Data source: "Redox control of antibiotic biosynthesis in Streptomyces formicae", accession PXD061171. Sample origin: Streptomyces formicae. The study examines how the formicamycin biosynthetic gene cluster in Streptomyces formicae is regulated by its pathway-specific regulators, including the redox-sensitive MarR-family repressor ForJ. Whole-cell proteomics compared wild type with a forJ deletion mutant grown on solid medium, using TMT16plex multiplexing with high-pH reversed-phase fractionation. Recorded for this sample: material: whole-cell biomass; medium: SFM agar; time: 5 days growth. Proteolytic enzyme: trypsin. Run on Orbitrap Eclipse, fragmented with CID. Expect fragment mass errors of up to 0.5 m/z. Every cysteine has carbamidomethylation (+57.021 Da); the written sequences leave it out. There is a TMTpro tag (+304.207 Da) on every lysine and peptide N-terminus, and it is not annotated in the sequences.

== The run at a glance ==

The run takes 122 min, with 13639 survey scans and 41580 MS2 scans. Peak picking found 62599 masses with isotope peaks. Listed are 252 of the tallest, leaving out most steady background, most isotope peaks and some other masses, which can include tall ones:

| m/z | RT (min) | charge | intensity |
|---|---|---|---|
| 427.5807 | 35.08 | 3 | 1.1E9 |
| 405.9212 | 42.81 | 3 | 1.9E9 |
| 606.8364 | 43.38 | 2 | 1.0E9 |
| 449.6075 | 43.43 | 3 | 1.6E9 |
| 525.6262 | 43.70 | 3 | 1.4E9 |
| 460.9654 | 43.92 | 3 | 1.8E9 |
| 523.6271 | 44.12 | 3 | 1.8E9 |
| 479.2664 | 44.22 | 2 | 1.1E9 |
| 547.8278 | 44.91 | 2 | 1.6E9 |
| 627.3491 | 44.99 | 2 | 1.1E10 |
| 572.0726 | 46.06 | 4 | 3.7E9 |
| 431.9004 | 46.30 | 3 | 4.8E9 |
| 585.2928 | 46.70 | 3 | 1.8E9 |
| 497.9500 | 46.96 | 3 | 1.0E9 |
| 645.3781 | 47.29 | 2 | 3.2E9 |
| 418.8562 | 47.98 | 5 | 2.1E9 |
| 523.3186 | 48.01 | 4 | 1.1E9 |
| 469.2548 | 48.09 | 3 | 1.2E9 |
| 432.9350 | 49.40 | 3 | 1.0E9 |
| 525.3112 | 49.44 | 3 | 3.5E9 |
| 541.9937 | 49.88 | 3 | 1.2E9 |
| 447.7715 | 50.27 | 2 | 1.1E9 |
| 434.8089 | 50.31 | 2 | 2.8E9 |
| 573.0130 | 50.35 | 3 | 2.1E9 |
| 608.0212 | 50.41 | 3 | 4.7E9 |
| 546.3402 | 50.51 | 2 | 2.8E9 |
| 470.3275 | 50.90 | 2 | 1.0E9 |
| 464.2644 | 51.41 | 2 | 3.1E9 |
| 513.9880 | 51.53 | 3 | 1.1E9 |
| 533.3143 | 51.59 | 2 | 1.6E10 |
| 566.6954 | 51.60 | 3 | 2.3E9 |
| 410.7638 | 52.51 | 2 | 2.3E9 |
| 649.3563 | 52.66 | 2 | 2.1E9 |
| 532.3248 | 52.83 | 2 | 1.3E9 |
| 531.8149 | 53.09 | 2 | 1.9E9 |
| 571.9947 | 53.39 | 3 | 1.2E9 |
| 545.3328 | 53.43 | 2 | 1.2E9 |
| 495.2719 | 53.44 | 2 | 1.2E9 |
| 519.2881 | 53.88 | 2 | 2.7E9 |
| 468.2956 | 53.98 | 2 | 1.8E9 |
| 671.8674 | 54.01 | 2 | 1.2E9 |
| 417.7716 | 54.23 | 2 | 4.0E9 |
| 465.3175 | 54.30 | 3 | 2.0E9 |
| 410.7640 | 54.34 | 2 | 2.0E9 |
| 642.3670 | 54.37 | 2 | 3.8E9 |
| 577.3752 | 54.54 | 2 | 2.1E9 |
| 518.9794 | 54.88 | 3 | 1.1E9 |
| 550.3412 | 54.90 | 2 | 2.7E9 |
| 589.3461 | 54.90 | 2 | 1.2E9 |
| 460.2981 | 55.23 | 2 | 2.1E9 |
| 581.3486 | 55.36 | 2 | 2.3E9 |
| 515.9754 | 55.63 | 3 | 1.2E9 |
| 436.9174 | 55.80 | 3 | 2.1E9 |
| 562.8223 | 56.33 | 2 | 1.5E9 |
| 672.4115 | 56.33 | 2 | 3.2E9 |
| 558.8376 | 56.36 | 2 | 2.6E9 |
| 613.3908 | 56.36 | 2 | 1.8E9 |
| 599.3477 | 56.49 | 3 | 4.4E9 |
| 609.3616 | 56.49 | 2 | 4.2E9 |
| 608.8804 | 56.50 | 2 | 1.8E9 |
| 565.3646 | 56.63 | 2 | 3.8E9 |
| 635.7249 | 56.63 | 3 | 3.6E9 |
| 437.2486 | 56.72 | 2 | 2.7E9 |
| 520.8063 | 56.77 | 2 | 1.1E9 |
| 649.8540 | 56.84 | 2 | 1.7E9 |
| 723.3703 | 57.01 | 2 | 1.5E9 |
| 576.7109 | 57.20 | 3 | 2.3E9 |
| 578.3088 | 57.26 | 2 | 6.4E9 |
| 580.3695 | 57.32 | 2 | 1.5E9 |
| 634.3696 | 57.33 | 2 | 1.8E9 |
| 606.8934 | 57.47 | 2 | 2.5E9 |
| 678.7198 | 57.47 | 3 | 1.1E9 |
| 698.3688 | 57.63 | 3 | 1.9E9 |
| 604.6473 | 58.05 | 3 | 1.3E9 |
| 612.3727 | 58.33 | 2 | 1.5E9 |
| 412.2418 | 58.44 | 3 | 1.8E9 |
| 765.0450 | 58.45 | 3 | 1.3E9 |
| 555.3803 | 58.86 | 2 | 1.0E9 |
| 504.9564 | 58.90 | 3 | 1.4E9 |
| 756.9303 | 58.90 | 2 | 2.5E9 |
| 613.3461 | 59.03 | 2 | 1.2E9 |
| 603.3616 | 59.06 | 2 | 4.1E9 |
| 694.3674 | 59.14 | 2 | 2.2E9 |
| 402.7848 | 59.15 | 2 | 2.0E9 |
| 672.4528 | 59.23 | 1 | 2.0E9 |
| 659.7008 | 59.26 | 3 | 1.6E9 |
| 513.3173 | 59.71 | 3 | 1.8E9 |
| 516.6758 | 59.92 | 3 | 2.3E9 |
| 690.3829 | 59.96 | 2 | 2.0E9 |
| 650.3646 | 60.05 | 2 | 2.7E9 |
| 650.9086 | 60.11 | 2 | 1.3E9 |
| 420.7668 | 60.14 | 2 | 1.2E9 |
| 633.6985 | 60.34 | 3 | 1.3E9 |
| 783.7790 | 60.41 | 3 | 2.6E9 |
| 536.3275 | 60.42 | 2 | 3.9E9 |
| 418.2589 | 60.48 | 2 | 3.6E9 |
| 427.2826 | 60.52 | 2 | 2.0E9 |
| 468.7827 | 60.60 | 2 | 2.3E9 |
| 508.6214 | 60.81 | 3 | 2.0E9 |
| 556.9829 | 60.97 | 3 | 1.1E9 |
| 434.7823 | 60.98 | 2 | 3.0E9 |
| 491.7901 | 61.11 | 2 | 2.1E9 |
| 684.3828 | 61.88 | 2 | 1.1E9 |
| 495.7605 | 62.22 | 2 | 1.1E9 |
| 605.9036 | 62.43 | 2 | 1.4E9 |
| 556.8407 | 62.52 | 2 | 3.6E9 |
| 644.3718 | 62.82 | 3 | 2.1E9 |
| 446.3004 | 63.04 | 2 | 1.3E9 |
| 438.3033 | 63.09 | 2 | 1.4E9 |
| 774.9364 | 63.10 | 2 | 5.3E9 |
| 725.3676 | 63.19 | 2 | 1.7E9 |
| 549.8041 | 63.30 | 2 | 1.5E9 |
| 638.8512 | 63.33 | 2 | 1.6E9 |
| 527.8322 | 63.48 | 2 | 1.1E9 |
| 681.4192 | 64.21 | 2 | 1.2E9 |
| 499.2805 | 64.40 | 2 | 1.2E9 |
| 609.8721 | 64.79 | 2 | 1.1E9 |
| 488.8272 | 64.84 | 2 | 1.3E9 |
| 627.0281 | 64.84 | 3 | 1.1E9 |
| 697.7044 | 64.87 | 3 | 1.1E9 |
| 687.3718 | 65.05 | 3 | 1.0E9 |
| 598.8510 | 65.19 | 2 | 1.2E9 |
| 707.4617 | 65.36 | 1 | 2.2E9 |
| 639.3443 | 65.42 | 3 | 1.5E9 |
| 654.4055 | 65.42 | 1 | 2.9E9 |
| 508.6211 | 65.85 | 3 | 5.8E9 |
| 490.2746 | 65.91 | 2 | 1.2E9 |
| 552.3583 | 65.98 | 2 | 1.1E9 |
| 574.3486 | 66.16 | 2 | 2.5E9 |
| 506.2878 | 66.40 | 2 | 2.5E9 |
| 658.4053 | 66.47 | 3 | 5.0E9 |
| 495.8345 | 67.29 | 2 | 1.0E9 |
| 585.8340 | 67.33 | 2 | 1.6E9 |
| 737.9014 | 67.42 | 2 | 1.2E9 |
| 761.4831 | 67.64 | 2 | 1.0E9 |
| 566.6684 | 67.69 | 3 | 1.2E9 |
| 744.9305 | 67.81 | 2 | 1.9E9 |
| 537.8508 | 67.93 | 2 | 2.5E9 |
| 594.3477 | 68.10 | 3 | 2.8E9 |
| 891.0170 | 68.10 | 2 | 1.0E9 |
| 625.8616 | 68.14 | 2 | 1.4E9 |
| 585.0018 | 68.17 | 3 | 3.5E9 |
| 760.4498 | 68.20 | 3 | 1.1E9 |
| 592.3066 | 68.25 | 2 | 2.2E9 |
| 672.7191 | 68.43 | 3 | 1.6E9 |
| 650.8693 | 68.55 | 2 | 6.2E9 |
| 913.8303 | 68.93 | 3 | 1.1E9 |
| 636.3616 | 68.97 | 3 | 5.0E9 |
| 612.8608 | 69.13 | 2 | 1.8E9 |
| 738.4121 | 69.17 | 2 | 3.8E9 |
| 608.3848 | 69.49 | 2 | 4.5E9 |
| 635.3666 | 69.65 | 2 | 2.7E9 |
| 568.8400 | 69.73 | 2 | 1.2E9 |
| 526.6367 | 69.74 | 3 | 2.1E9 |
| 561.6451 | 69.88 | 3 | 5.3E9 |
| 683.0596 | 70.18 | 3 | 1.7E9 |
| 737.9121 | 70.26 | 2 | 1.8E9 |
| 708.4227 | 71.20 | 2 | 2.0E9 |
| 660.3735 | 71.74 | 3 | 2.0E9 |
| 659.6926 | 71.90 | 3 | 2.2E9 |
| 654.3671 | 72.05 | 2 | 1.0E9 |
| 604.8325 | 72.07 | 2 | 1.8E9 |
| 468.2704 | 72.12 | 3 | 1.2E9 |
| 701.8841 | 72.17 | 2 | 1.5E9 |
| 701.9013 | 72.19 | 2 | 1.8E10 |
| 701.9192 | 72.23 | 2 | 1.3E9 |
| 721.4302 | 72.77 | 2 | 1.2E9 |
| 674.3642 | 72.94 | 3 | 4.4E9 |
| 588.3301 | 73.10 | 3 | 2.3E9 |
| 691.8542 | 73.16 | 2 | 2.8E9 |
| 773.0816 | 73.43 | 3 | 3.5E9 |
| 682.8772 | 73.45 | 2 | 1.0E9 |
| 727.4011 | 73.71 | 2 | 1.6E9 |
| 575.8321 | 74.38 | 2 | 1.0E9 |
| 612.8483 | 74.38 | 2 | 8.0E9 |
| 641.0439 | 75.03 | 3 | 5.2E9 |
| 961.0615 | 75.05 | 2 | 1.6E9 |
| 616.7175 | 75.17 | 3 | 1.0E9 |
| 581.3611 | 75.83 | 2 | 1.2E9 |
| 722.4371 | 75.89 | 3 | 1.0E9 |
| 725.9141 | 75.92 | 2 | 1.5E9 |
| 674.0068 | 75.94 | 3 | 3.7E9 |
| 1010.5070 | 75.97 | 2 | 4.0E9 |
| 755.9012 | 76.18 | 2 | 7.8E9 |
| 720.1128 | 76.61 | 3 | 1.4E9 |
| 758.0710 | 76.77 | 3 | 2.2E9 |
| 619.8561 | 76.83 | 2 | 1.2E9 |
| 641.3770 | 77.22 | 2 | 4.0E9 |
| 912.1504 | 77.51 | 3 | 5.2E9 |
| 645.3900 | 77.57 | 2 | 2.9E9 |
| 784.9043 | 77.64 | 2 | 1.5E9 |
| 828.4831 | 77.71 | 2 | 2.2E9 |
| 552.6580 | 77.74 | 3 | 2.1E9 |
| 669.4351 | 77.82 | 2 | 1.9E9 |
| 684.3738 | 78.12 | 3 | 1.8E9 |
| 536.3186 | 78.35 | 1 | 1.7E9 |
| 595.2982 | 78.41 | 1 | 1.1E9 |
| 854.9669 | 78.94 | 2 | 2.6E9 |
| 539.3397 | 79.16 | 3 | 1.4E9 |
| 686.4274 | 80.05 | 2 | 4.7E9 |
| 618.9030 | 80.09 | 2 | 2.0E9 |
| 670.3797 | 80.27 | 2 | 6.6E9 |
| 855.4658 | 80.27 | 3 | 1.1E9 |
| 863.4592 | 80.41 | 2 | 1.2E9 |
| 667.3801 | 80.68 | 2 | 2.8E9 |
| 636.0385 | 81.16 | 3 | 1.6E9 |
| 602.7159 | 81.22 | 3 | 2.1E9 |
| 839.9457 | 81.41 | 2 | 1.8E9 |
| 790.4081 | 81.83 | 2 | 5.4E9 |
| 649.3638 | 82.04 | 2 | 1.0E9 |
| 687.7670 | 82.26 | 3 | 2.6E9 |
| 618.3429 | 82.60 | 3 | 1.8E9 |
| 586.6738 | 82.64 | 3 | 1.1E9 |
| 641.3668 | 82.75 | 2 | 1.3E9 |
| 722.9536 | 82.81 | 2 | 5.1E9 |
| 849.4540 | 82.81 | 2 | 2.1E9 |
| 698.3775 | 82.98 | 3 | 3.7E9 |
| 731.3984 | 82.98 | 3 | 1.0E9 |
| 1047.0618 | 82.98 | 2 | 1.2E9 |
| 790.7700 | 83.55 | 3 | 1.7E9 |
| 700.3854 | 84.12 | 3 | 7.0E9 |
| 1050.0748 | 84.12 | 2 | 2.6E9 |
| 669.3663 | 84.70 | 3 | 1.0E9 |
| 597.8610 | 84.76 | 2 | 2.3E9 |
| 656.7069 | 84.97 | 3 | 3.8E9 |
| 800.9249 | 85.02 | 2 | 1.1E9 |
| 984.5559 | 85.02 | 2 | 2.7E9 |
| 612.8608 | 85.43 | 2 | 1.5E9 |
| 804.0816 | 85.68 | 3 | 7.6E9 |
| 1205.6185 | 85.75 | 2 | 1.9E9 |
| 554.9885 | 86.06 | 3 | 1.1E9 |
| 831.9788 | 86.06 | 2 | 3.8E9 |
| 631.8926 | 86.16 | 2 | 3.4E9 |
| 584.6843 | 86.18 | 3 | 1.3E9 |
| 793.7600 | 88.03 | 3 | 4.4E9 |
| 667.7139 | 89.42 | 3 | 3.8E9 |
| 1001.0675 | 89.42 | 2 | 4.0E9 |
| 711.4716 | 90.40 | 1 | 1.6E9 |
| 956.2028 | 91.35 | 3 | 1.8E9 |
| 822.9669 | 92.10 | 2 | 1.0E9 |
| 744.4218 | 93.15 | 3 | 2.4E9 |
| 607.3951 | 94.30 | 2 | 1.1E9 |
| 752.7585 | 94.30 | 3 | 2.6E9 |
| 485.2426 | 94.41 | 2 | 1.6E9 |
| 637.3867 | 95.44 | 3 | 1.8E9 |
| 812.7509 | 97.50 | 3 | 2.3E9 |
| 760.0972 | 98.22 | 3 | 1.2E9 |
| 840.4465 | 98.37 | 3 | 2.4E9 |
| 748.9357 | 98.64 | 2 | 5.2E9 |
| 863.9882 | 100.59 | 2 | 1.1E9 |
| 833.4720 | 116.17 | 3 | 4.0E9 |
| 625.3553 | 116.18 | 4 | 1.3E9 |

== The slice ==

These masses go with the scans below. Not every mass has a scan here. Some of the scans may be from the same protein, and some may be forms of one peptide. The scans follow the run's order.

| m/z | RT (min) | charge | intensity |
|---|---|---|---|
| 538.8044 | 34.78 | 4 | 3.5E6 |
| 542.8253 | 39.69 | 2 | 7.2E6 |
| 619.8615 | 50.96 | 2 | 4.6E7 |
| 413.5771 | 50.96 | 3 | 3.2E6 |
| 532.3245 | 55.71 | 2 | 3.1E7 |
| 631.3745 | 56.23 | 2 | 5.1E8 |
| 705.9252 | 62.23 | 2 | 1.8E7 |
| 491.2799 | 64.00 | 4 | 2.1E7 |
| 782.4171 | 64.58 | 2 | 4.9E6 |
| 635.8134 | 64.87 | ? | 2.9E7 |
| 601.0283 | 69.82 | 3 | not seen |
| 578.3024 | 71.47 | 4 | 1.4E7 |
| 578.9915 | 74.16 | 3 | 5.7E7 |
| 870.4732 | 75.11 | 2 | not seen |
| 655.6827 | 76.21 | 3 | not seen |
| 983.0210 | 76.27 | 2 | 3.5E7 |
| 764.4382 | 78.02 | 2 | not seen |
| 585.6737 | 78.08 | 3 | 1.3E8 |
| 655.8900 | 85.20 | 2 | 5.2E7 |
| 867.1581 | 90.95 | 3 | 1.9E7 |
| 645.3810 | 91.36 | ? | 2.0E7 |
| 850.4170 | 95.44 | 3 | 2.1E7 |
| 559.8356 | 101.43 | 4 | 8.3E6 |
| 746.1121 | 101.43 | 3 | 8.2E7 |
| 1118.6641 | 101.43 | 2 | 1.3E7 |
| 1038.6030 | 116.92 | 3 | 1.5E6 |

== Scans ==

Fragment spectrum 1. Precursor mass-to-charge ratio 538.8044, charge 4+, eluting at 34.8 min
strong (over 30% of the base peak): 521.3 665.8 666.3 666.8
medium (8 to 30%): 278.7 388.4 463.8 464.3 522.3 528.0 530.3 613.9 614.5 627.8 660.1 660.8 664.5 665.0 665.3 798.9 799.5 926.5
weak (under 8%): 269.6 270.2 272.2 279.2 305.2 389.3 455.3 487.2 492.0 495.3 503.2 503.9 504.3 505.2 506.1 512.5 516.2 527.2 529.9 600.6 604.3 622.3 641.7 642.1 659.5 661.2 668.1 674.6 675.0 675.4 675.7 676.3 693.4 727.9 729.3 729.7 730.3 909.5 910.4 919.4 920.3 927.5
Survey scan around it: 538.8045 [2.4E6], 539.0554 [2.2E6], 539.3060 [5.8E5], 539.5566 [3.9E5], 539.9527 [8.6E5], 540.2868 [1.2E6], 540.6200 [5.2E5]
Top candidate: SETATKPSGEQRPR (0.99)
Protein: DNA polymerase I (polA, A0A291Q672)
Peak assignments: 272.2 y2, 278.7 y4++, 926.5 y8, 463.8 y8++, 521.3 b2, 622.3 b3, 693.4 b4, 613.9 b6++, 798.9 b10++, 627.8 b12+++, 660.1 b13+++, 503.2 b2-H2O, 604.3 b3-H2O, 675.4 b4-H2O, 522.3 b2 isotope, 927.5 y8 isotope

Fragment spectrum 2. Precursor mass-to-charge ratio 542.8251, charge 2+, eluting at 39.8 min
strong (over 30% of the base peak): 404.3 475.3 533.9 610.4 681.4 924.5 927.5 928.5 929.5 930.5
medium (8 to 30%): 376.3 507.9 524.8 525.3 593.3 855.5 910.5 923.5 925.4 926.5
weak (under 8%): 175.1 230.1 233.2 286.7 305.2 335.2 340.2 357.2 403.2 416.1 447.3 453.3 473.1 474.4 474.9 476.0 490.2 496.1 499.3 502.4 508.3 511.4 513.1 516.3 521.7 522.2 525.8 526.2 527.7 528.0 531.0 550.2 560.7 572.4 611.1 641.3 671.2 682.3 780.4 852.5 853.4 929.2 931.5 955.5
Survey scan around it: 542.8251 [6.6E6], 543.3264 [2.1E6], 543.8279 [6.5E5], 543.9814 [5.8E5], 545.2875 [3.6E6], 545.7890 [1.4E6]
Top candidate: VAPPPSGR (0.99)
Protein: Putative transcriptional regulator of N-Acetylglucosamine utilization, GntR family (KY5_0695c, A0A291Q2G1)
Peak assignments: 175.1 y1, 416.1 y4, 610.4 y6, 681.4 y7, 404.3 b1, 475.3 b2, 572.4 b3, 853.4 b6, 910.5 b7, 593.3 y6-NH3, 376.3 a1, 447.3 a2, 533.9 p-H2O++, 682.3 y7 isotope

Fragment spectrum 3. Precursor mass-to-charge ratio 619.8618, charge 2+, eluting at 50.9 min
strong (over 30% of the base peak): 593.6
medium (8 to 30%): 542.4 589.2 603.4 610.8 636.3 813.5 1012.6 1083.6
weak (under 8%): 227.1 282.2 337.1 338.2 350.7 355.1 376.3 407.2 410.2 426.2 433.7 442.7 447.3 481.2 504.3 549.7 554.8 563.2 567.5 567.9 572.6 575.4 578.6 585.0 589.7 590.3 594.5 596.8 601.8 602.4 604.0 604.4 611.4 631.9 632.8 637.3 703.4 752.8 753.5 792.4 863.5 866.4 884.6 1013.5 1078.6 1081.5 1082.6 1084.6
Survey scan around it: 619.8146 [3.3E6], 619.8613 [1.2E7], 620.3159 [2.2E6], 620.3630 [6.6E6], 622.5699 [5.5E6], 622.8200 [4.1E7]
Top candidate: AAGVPIAQAH (0.99)
Protein: 2-oxoglutarate oxidoreductase, alpha subunit (KY5_4744c, A0A291QDR7)
Peak assignments: 227.1 y2, 426.2 y4, 636.3 y6, 863.5 y9, 376.3 b1, 603.4 b4, 813.5 b6, 884.6 b7, 1012.6 b8, 1083.6 b9, 610.8 p-H2O++, 637.3 y6 isotope, 1013.5 b8 isotope, 1084.6 b9 isotope

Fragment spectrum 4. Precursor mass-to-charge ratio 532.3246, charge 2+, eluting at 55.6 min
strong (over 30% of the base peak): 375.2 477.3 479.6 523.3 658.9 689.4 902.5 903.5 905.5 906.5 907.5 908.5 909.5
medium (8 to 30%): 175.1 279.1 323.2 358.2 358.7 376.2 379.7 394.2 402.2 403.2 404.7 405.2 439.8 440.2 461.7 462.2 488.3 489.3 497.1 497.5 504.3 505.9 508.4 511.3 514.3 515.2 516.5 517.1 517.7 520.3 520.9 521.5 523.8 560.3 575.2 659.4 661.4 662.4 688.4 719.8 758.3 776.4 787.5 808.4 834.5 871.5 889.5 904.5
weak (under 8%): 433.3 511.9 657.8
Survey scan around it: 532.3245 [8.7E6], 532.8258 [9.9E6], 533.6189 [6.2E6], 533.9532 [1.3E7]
Top candidate: AIAESLR (0.70); else ALAESLR (0.15); else AIAESIR (0.15)
The I/L forms fit the peaks equally well.
Protein: Uncharacterized protein (KY5_4692c, A0A291QD45)
Peak assignments for the first candidate: 175.1 y1, 375.2 y3, 504.3 y4, 575.2 y5, 688.4 y6, 489.3 b2, 560.3 b3, 689.4 b4, 776.4 b5, 889.5 b6, 358.2 y3-NH3, 758.3 b5-H2O, 871.5 b6-H2O, 661.4 a4, 523.3 p-H2O++

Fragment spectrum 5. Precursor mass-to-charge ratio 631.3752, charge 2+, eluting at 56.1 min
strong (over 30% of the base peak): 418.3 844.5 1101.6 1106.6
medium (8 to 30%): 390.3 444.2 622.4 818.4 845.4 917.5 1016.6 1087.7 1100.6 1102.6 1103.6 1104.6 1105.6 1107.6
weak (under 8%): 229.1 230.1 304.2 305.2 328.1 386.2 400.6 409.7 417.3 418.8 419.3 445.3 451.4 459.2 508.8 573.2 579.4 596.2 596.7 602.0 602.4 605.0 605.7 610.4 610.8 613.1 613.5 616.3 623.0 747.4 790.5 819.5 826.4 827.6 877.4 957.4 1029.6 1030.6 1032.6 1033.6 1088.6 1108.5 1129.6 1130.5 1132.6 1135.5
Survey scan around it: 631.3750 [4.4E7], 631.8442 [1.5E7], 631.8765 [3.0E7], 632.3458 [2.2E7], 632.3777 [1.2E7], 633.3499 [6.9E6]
Top candidate: LPSSEVVAR (0.99)
Protein: Putative transcriptional regulator of N-Acetylglucosamine utilization, GntR family (KY5_0695c, A0A291Q2G1)
Peak assignments: 444.2 y4, 844.5 y8, 418.3 b1, 602.4 b3, 818.4 b5, 917.5 b6, 1016.6 b7, 1087.7 b8, 826.4 y8-H2O, 390.3 a1, 622.4 p-H2O++, 445.3 y4 isotope, 819.5 b5 isotope, 845.4 y8 isotope, 1088.6 b8 isotope

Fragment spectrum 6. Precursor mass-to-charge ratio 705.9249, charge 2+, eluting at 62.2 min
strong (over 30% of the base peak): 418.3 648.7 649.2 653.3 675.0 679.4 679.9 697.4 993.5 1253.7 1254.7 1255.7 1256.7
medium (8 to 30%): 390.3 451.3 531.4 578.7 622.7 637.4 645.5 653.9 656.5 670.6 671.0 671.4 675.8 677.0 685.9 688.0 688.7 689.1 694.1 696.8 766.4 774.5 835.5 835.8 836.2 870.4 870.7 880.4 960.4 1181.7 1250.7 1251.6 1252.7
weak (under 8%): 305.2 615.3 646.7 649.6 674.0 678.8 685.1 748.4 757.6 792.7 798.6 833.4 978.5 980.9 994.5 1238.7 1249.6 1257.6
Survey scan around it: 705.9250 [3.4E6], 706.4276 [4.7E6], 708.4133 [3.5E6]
Top candidate: LLNEGEK (0.95)
Protein: Pyruvate oxidase (KY5_7560c, A0A291QLY8)
Peak assignments: 451.3 y1, 637.4 y3, 766.4 y4, 880.4 y5, 993.5 y6, 418.3 b1, 531.4 b2, 645.5 b3, 774.5 b4, 960.4 b6, 748.4 y4-H2O, 390.3 a1, 696.8 p-H2O++, 994.5 y6 isotope

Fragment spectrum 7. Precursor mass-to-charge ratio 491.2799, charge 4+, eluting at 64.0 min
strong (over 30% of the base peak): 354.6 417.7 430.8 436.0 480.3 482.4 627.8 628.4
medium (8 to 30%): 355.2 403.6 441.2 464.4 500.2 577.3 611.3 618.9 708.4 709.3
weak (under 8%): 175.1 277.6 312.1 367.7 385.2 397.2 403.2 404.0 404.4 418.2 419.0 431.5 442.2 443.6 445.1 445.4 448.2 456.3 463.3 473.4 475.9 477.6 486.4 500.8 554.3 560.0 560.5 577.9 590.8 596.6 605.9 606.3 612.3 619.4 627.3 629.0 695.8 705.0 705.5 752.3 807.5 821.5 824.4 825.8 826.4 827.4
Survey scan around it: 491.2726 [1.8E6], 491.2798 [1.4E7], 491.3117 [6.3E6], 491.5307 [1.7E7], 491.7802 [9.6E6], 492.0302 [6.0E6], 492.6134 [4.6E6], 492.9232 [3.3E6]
Top candidate: ARPWAIPGTPGLEHR (0.75); else ARPWALPGTPGLEHR (0.25)
The I/L forms fit the peaks equally well.
Protein: 2-oxoglutarate oxidoreductase, alpha subunit (KY5_4744c, A0A291QDR7)
Peak assignments for the first candidate: 175.1 y1, 312.1 y2, 441.2 y3, 554.3 y4, 611.3 y5, 708.4 y6, 354.6 y6++, 482.4 y9++, 500.2 b6++, 577.3 b8++, 627.8 b9++, 618.9 b9-H2O++, 442.2 y3 isotope, 612.3 y5 isotope, 709.3 y6 isotope

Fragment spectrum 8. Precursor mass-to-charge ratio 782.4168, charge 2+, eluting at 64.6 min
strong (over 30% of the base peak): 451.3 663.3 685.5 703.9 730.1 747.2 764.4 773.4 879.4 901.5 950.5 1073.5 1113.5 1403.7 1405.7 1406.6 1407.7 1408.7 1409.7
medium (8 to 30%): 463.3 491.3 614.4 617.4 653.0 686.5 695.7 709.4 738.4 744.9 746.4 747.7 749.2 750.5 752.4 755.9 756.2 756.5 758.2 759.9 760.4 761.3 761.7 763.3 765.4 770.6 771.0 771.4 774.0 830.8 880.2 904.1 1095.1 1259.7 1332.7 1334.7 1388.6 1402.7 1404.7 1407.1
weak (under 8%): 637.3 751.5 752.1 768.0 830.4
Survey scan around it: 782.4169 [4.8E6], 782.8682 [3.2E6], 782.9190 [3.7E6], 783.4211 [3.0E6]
Top candidate: WGDTDAYK (0.99)
Protein: Putative MerR-family transcriptional regulator (KY5_4442, A0A291QCE2)
Peak assignments: 451.3 y1, 614.4 y2, 685.5 y3, 901.5 y5, 1073.5 y7, 491.3 b1, 663.3 b3, 764.4 b4, 879.4 b5, 950.5 b6, 1113.5 b7, 746.4 b4-H2O, 463.3 a1, 773.4 p-H2O++, 686.5 y3 isotope, 765.4 b4 isotope, 880.2 b5 isotope

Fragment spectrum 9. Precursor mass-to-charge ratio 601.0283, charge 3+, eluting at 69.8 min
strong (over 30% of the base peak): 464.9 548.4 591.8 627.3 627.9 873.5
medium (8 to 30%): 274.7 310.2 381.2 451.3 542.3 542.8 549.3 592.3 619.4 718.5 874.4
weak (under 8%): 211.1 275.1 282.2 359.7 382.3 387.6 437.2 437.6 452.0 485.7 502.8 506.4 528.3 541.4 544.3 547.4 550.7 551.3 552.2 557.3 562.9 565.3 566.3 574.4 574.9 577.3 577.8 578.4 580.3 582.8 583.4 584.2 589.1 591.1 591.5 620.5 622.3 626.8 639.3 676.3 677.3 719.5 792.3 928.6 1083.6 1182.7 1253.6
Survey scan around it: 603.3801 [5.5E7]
Top candidate: N(deam)GEAPVPIVAPK (0.95)
Protein: 2-oxoglutarate oxidoreductase, alpha subunit (KY5_4744c, A0A291QDR7)
Peak assignments: 451.3 y1, 548.4 y2, 274.7 y2++, 619.4 y3, 310.2 y3++, 718.5 y4, 359.7 y4++, 928.6 y6, 464.9 y6++, 562.9 y8++, 677.3 b4, 873.5 b6, 437.2 b6++, 485.7 b7++, 1083.6 b8, 542.3 b8++, 1182.7 b9, 591.8 b9++, 1253.6 b10, 627.3 b10++, 578.4 a3, 549.3 y2 isotope, 620.5 y3 isotope, 719.5 y4 isotope, 874.4 b6 isotope

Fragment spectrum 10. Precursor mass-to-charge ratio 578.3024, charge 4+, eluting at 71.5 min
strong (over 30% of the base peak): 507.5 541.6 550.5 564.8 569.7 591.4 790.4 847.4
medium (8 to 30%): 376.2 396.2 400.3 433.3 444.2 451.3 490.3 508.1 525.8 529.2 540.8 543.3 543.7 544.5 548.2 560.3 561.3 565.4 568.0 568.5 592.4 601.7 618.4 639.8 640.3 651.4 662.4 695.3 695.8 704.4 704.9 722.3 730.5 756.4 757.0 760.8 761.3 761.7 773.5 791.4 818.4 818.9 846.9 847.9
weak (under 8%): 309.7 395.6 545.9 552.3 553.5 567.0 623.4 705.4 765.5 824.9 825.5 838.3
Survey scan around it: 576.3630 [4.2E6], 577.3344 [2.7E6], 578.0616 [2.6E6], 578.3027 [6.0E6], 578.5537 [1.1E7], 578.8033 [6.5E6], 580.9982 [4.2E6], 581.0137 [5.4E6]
Top candidate: AGGQGDLENHLDHAFGIVR (0.99)
Protein: Transcriptional regulator, TetR family (KY5_6788c, A0A291QJW9)
Peak assignments: 444.2 y4, 591.4 y5, 662.4 y6, 639.8 y11++, 704.4 y12++, 760.8 y13++, 818.4 y14++, 847.4 y15++, 376.2 b1, 433.3 b2, 490.3 b3, 618.4 b4, 309.7 b4++, 790.4 b6, 756.4 b12++, 824.9 b13++, 550.5 b13+++, 564.8 b9-H2O++, 592.4 y5 isotope, 791.4 b6 isotope

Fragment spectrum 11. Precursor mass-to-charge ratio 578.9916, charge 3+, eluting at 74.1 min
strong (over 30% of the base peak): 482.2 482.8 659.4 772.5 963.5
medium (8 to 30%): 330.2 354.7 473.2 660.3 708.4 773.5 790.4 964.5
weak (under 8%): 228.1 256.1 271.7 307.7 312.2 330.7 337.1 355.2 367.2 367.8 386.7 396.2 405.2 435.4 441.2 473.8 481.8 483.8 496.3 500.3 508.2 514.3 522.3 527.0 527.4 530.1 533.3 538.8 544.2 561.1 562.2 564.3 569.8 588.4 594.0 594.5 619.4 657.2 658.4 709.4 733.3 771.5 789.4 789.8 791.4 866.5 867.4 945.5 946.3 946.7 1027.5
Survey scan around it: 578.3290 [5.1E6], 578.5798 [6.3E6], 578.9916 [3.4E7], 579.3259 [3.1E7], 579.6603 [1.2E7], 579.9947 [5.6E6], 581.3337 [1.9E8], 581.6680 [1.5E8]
Top candidate: PWAIPGTPGLEHR (0.75); else PWALPGTPGLEHR (0.25)
The I/L forms fit the peaks equally well.
Protein: 2-oxoglutarate oxidoreductase, alpha subunit (KY5_4744c, A0A291QDR7)
Peak assignments for the first candidate: 708.4 y6, 354.7 y6++, 866.5 y8, 963.5 y9, 482.2 y9++, 538.8 y10++, 588.4 b2, 659.4 b3, 330.2 b3++, 772.5 b4, 1027.5 b7, 514.3 b7++, 473.2 y9-H2O++, 660.3 b3 isotope, 709.4 y6 isotope, 773.5 b4 isotope, 867.4 y8 isotope, 964.5 y9 isotope

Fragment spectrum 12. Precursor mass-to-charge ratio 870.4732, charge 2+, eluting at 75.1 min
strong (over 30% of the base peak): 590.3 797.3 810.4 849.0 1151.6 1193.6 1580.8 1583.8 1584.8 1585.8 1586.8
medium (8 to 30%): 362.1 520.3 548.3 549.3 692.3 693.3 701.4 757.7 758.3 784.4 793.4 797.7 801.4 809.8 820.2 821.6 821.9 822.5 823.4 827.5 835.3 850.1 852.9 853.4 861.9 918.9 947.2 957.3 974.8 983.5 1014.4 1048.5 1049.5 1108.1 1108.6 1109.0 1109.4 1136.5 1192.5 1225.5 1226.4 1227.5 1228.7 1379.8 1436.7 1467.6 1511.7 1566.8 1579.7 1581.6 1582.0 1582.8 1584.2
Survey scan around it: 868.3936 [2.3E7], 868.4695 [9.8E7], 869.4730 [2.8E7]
Top candidate: GWGSTYGPITAAVR (0.45)
Protein: 2-oxoglutarate oxidoreductase, alpha subunit (KY5_4744c, A0A291QDR7), if the peptide is right
Peak assignments: 784.4 y8, 1048.5 y10, 1192.5 y12, 362.1 b1, 548.3 b2, 692.3 b4, 793.4 b5, 520.3 a2

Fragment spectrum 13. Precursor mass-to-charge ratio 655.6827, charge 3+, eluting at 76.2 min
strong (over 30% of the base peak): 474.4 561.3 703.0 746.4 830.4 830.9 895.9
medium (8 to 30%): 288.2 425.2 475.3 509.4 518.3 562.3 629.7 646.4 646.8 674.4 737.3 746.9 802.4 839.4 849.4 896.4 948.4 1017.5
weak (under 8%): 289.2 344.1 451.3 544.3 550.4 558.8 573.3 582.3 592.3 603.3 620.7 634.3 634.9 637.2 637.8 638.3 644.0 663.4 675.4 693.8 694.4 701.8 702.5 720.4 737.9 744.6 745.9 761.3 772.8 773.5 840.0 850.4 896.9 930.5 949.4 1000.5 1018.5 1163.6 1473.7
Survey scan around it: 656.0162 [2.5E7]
Top candidate: SAEAGEVSQQLSWIR (0.99)
Protein: N-formylglutamate deformylase (KY5_5109, A0A291QF31)
Peak assignments: 288.2 y2, 474.4 y3, 561.3 y4, 674.4 y5, 802.4 y6, 1017.5 y8, 558.8 y9++, 592.3 b3, 663.4 b4, 720.4 b5, 849.4 b6, 425.2 b6++, 948.4 b7, 518.3 b8++, 1163.6 b9, 582.3 b9++, 646.4 b10++, 703.0 b11++, 746.4 b12++, 839.4 b13++, 895.9 b14++, 544.3 y4-NH3, 1000.5 y8-NH3, 573.3 b9-H2O++, 1473.7 b12-H2O, 737.3 b12-H2O++, 830.4 b13-H2O++, 509.4 y8++ or b8-H2O++, 475.3 y3 isotope, 562.3 y4 isotope, 675.4 y5 isotope, 850.4 b6 isotope, 949.4 b7 isotope, 1018.5 y8 isotope

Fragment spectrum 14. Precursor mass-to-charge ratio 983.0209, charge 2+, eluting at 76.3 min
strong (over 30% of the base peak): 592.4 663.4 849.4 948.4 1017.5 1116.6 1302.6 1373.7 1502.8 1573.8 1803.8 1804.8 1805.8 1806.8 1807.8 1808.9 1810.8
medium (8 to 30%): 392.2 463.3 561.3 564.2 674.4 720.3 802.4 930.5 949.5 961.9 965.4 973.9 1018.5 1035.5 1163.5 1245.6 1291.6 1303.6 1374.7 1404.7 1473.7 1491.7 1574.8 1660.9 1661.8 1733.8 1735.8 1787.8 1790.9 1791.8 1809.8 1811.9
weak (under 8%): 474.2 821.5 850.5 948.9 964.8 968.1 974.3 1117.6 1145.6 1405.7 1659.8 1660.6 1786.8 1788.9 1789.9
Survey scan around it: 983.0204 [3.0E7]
Same neutral mass as scan 13, at another charge and at about the same time. Shared peaks include that scan's b6, b7, b9, y3, y4, y5, y6 and y8.
Top candidate: SAEAGEVSQQLSWIR (0.99)
Protein: N-formylglutamate deformylase (KY5_5109, A0A291QF31)
Peak assignments: 474.2 y3, 561.3 y4, 674.4 y5, 802.4 y6, 930.5 y7, 1017.5 y8, 1116.6 y9, 1245.6 y10, 1302.6 y11, 1373.7 y12, 1502.8 y13, 1573.8 y14, 392.2 b1, 463.3 b2, 592.4 b3, 663.4 b4, 720.3 b5, 849.4 b6, 948.4 b7, 1035.5 b8, 1163.5 b9, 1291.6 b10, 1404.7 b11, 1491.7 b12, 1790.9 b14, 1145.6 b9-H2O, 1473.7 b12-H2O, 1659.8 b13-H2O, 564.2 a3, 821.5 a6, 973.9 p-H2O++, 850.5 b6 isotope, 1018.5 y8 isotope, 1117.6 y9 isotope, 1303.6 y11 isotope, 1374.7 y12 isotope, 1405.7 b11 isotope, 1574.8 y14 isotope, 1791.8 b14 isotope

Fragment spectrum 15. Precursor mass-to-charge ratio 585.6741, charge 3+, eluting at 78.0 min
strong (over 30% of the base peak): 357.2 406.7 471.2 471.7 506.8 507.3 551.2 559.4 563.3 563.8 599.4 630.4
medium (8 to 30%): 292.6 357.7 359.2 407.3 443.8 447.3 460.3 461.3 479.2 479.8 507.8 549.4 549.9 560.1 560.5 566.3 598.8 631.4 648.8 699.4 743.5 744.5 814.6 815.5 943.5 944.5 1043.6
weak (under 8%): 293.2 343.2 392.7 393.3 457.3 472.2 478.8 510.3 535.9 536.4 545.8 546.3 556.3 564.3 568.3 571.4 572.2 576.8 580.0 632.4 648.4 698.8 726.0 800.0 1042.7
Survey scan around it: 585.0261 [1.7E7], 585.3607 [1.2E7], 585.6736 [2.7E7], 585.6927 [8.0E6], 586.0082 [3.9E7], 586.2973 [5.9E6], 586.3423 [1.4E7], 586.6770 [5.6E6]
Top candidate: AAHEVEAIAVTALR (0.99)
Protein: Putative periplasmic protein kinase ArgK and related GTPases of G3E family (KY5_5518, A0A291QG88)
Peak assignments: 359.2 y3, 460.3 y4, 559.4 y5, 630.4 y6, 743.5 y7, 814.6 y8, 943.5 y9, 1042.7 y10, 447.3 b2, 292.6 b3++, 357.2 b4++, 406.7 b5++, 471.2 b6++, 506.8 b7++, 563.3 b8++, 598.8 b9++, 648.8 b10++, 698.8 b11++, 566.3 b3-H2O, 556.3 a3

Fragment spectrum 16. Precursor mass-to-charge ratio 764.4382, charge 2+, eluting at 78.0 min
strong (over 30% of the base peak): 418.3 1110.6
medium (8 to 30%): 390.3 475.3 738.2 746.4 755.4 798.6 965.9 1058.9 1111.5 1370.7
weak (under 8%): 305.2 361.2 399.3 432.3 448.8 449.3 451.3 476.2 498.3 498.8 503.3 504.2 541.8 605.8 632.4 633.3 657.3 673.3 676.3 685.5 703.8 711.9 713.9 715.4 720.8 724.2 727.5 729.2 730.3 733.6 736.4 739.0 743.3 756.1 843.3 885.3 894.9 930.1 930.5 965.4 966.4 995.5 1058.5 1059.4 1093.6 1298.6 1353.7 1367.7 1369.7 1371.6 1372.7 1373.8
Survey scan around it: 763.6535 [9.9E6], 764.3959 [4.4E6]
Top candidate: IPGLLPEEAER (0.99)
Protein: Transmembrane protein, distant homology with ydbS (KY5_4467c, A0A291QDF9)
Peak assignments: 504.2 y4, 633.3 y5, 730.3 y6, 1110.6 y10, 418.3 b1, 685.5 b4, 798.6 b5, 1353.7 b10, 995.5 y9-H2O, 1093.6 y10-NH3, 390.3 a1, 755.4 p-H2O++, 1111.5 y10 isotope

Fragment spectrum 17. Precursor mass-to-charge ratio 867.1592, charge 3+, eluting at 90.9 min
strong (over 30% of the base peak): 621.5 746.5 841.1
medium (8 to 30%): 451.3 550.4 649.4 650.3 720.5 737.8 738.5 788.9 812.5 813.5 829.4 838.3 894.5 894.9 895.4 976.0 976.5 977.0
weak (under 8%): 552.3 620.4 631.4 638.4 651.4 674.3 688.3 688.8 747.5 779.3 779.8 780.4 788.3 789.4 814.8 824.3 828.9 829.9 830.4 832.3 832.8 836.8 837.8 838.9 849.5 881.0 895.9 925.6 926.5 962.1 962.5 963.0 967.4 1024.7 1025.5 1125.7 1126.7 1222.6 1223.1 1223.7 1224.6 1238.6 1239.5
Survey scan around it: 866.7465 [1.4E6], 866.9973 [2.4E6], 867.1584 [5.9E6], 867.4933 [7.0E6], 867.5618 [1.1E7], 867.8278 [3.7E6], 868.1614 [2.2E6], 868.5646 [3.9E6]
Top candidate: DSFQLITEHVTVLYPTK (0.99)
Protein: DNA polymerase I (polA, A0A291Q672)
Peak assignments: 451.3 y1, 649.4 y3, 812.5 y4, 925.6 y5, 1024.7 y6, 1125.7 y7, 1238.6 b8, 688.3 b9++, 737.8 b10++, 788.9 b11++, 838.3 b12++, 894.9 b13++, 976.5 b14++, 828.9 b12-H2O++, 650.3 y3 isotope, 813.5 y4 isotope, 1126.7 y7 isotope

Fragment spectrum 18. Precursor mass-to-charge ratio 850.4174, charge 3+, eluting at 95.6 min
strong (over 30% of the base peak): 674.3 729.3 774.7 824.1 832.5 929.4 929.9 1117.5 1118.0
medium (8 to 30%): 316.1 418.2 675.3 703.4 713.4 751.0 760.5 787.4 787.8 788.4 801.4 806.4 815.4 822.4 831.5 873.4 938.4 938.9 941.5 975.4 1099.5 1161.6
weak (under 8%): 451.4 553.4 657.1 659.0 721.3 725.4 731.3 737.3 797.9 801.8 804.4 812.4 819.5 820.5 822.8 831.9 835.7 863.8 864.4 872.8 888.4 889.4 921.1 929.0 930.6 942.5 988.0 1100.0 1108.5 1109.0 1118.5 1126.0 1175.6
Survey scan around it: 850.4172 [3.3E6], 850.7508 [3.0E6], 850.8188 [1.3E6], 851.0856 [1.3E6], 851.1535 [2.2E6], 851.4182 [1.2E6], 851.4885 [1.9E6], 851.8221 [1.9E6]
Top candidate: FTSETASFGNDLSTLPNFPAE (0.90)
Protein: 2-oxoglutarate oxidoreductase, alpha subunit (KY5_4744c, A0A291QDR7)
Peak assignments: 316.1 y3, 674.3 y6, 787.4 y7, 888.4 y8, 975.4 y9, 553.4 b2, 941.5 b6, 1175.6 b8, 731.3 b11++, 787.8 b12++, 831.5 b13++, 938.4 b15++, 1117.5 b18++, 822.4 b13-H2O++, 929.4 b15-H2O++, 675.3 y6 isotope, 942.5 b6 isotope

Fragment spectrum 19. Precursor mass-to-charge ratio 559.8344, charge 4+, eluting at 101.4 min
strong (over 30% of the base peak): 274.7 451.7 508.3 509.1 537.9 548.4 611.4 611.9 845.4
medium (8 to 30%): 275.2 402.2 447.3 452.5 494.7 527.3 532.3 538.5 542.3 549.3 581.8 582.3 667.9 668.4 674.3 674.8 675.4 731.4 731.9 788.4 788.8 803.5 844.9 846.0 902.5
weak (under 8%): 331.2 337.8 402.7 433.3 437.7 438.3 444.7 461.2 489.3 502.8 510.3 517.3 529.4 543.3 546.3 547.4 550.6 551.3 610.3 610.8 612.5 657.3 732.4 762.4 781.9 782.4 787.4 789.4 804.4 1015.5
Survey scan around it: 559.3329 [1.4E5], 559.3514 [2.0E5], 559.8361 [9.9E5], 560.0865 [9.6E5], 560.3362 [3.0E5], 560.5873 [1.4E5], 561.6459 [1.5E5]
Top candidate: QLQEVLFGELNLPK (0.99)
Protein: DNA polymerase I (polA, A0A291Q672)
Peak assignments: 451.7 y1, 548.4 y2, 537.9 y7++, 611.4 y8++, 782.4 y11++, 803.5 b4, 581.8 b7++, 610.8 b8++, 675.4 b9++, 731.9 b10++, 788.8 b11++, 845.4 b12++, 902.5 b5 or y13++, 549.3 y2 isotope, 804.4 b4 isotope

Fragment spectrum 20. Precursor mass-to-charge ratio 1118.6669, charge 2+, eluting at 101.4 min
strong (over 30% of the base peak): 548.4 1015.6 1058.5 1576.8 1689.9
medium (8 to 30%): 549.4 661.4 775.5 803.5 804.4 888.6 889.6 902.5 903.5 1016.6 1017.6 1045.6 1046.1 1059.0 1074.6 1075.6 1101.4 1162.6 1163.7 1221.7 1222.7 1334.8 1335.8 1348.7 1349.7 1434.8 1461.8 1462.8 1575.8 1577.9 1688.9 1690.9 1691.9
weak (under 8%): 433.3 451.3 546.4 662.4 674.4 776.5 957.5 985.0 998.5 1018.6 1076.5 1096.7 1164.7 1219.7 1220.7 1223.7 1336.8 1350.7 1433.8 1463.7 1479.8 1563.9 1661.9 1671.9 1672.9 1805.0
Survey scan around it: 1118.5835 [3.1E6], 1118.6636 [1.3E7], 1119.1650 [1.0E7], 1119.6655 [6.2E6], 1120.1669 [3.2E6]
Same neutral mass as scan 19, at another charge and at about the same time. Shared peaks include that scan's b4, y1 and y2.
Top candidate: QLQEVLFGELNLPK (0.99)
Protein: DNA polymerase I (polA, A0A291Q672)
Peak assignments: 451.3 y1, 548.4 y2, 661.4 y3, 775.5 y4, 888.6 y5, 1074.6 y7, 1221.7 y8, 1334.8 y9, 546.4 b2, 674.4 b3, 803.5 b4, 902.5 b5, 1015.6 b6, 1162.6 b7, 1219.7 b8, 1348.7 b9, 1461.8 b10, 1575.8 b11, 1688.9 b12, 1672.9 y12-H2O, 998.5 b6-NH3, 1671.9 b12-NH3, 549.4 y2 isotope, 662.4 y3 isotope, 776.5 y4 isotope, 804.4 b4 isotope, 903.5 b5 isotope, 1016.6 b6 isotope

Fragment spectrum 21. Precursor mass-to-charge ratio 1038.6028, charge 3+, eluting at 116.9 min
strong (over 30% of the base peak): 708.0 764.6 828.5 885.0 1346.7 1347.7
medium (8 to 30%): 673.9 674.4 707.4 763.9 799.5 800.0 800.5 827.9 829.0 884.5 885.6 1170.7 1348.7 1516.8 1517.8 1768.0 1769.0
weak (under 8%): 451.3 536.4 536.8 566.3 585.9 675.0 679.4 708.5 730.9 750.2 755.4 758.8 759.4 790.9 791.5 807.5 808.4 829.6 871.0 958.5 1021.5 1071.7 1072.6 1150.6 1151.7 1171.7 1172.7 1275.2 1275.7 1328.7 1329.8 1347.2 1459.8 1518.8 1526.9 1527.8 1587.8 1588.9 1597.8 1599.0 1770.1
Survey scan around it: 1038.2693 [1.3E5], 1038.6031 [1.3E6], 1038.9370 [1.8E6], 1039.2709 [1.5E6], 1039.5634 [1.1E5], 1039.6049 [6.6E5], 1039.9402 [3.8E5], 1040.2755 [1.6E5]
Top candidate: unknown

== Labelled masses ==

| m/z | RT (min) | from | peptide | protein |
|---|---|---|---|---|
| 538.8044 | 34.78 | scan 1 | SETATKPSGEQRPR | polA |
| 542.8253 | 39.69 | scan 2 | VAPPPSGR | Putative transcriptional regulator of N-Acetylglucosamine utilization, GntR family (A0A291Q2G1) |
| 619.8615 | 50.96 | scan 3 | AAGVPIAQAH | 2-oxoglutarate oxidoreductase, alpha subunit (A0A291QDR7) |
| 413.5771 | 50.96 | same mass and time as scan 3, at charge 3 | AAGVPIAQAH | 2-oxoglutarate oxidoreductase, alpha subunit (A0A291QDR7) |
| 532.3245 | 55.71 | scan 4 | AIAESLR (I or L uncertain) | Uncharacterized protein (A0A291QD45) |
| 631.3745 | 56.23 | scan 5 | LPSSEVVAR | Putative transcriptional regulator of N-Acetylglucosamine utilization, GntR family (A0A291Q2G1) |
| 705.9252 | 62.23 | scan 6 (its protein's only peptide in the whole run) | LLNEGEK | Pyruvate oxidase (A0A291QLY8) (rests on one peptide) |
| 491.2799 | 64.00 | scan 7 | ARPWAIPGTPGLEHR (I or L uncertain) | 2-oxoglutarate oxidoreductase, alpha subunit (A0A291QDR7) |
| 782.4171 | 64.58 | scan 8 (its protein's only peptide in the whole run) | WGDTDAYK | Putative MerR-family transcriptional regulator (A0A291QCE2) (rests on one peptide) |
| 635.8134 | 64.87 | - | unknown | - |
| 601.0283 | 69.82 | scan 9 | N(deam)GEAPVPIVAPK | 2-oxoglutarate oxidoreductase, alpha subunit (A0A291QDR7) |
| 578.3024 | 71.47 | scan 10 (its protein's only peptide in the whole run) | AGGQGDLENHLDHAFGIVR | Transcriptional regulator, TetR family (A0A291QJW9) (rests on one peptide) |
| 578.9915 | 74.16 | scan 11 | PWAIPGTPGLEHR (I or L uncertain) | 2-oxoglutarate oxidoreductase, alpha subunit (A0A291QDR7) |
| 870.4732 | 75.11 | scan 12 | GWGSTYGPITAAVR (only a guess) | 2-oxoglutarate oxidoreductase, alpha subunit (A0A291QDR7), if the peptide is right |
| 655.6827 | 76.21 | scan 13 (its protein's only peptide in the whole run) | SAEAGEVSQQLSWIR | N-formylglutamate deformylase (A0A291QF31) (rests on one peptide) |
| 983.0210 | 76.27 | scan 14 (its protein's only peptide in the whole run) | SAEAGEVSQQLSWIR | N-formylglutamate deformylase (A0A291QF31) (rests on one peptide) |
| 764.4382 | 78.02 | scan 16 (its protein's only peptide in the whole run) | IPGLLPEEAER | Transmembrane protein, distant homology with ydbS (A0A291QDF9) (rests on one peptide) |
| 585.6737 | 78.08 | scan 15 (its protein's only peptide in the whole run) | AAHEVEAIAVTALR | Putative periplasmic protein kinase ArgK and related GTPases of G3E family (A0A291QG88) (rests on one peptide) |
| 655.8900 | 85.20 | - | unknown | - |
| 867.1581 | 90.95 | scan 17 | DSFQLITEHVTVLYPTK | polA |
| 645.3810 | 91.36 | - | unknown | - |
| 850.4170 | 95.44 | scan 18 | FTSETASFGNDLSTLPNFPAE | 2-oxoglutarate oxidoreductase, alpha subunit (A0A291QDR7) |
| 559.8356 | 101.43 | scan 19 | QLQEVLFGELNLPK | polA |
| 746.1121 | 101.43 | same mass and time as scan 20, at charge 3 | QLQEVLFGELNLPK | polA |
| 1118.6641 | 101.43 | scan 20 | QLQEVLFGELNLPK | polA |
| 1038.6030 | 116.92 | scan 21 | unknown | - |

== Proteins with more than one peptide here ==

- Scans 1, 17, 19 and 20: 3 peptides of DNA polymerase I (polA, A0A291Q672). These scans cover residues 10-23, 157-173 and 569-582 of its 913 residues.
- Scans 2 and 5: 2 peptides of Putative transcriptional regulator of N-Acetylglucosamine utilization, GntR family (KY5_0695c, A0A291Q2G1). These scans cover residues 74-81 and 99-107 of its 243 residues.
- Scans 3, 7, 9, 11 and 18: 5 peptides of 2-oxoglutarate oxidoreductase, alpha subunit (KY5_4744c, A0A291QDR7). These scans cover residues 54-74, 390-401, 480-494 and 564-573 of its 642 residues. Scan 12 may belong here too.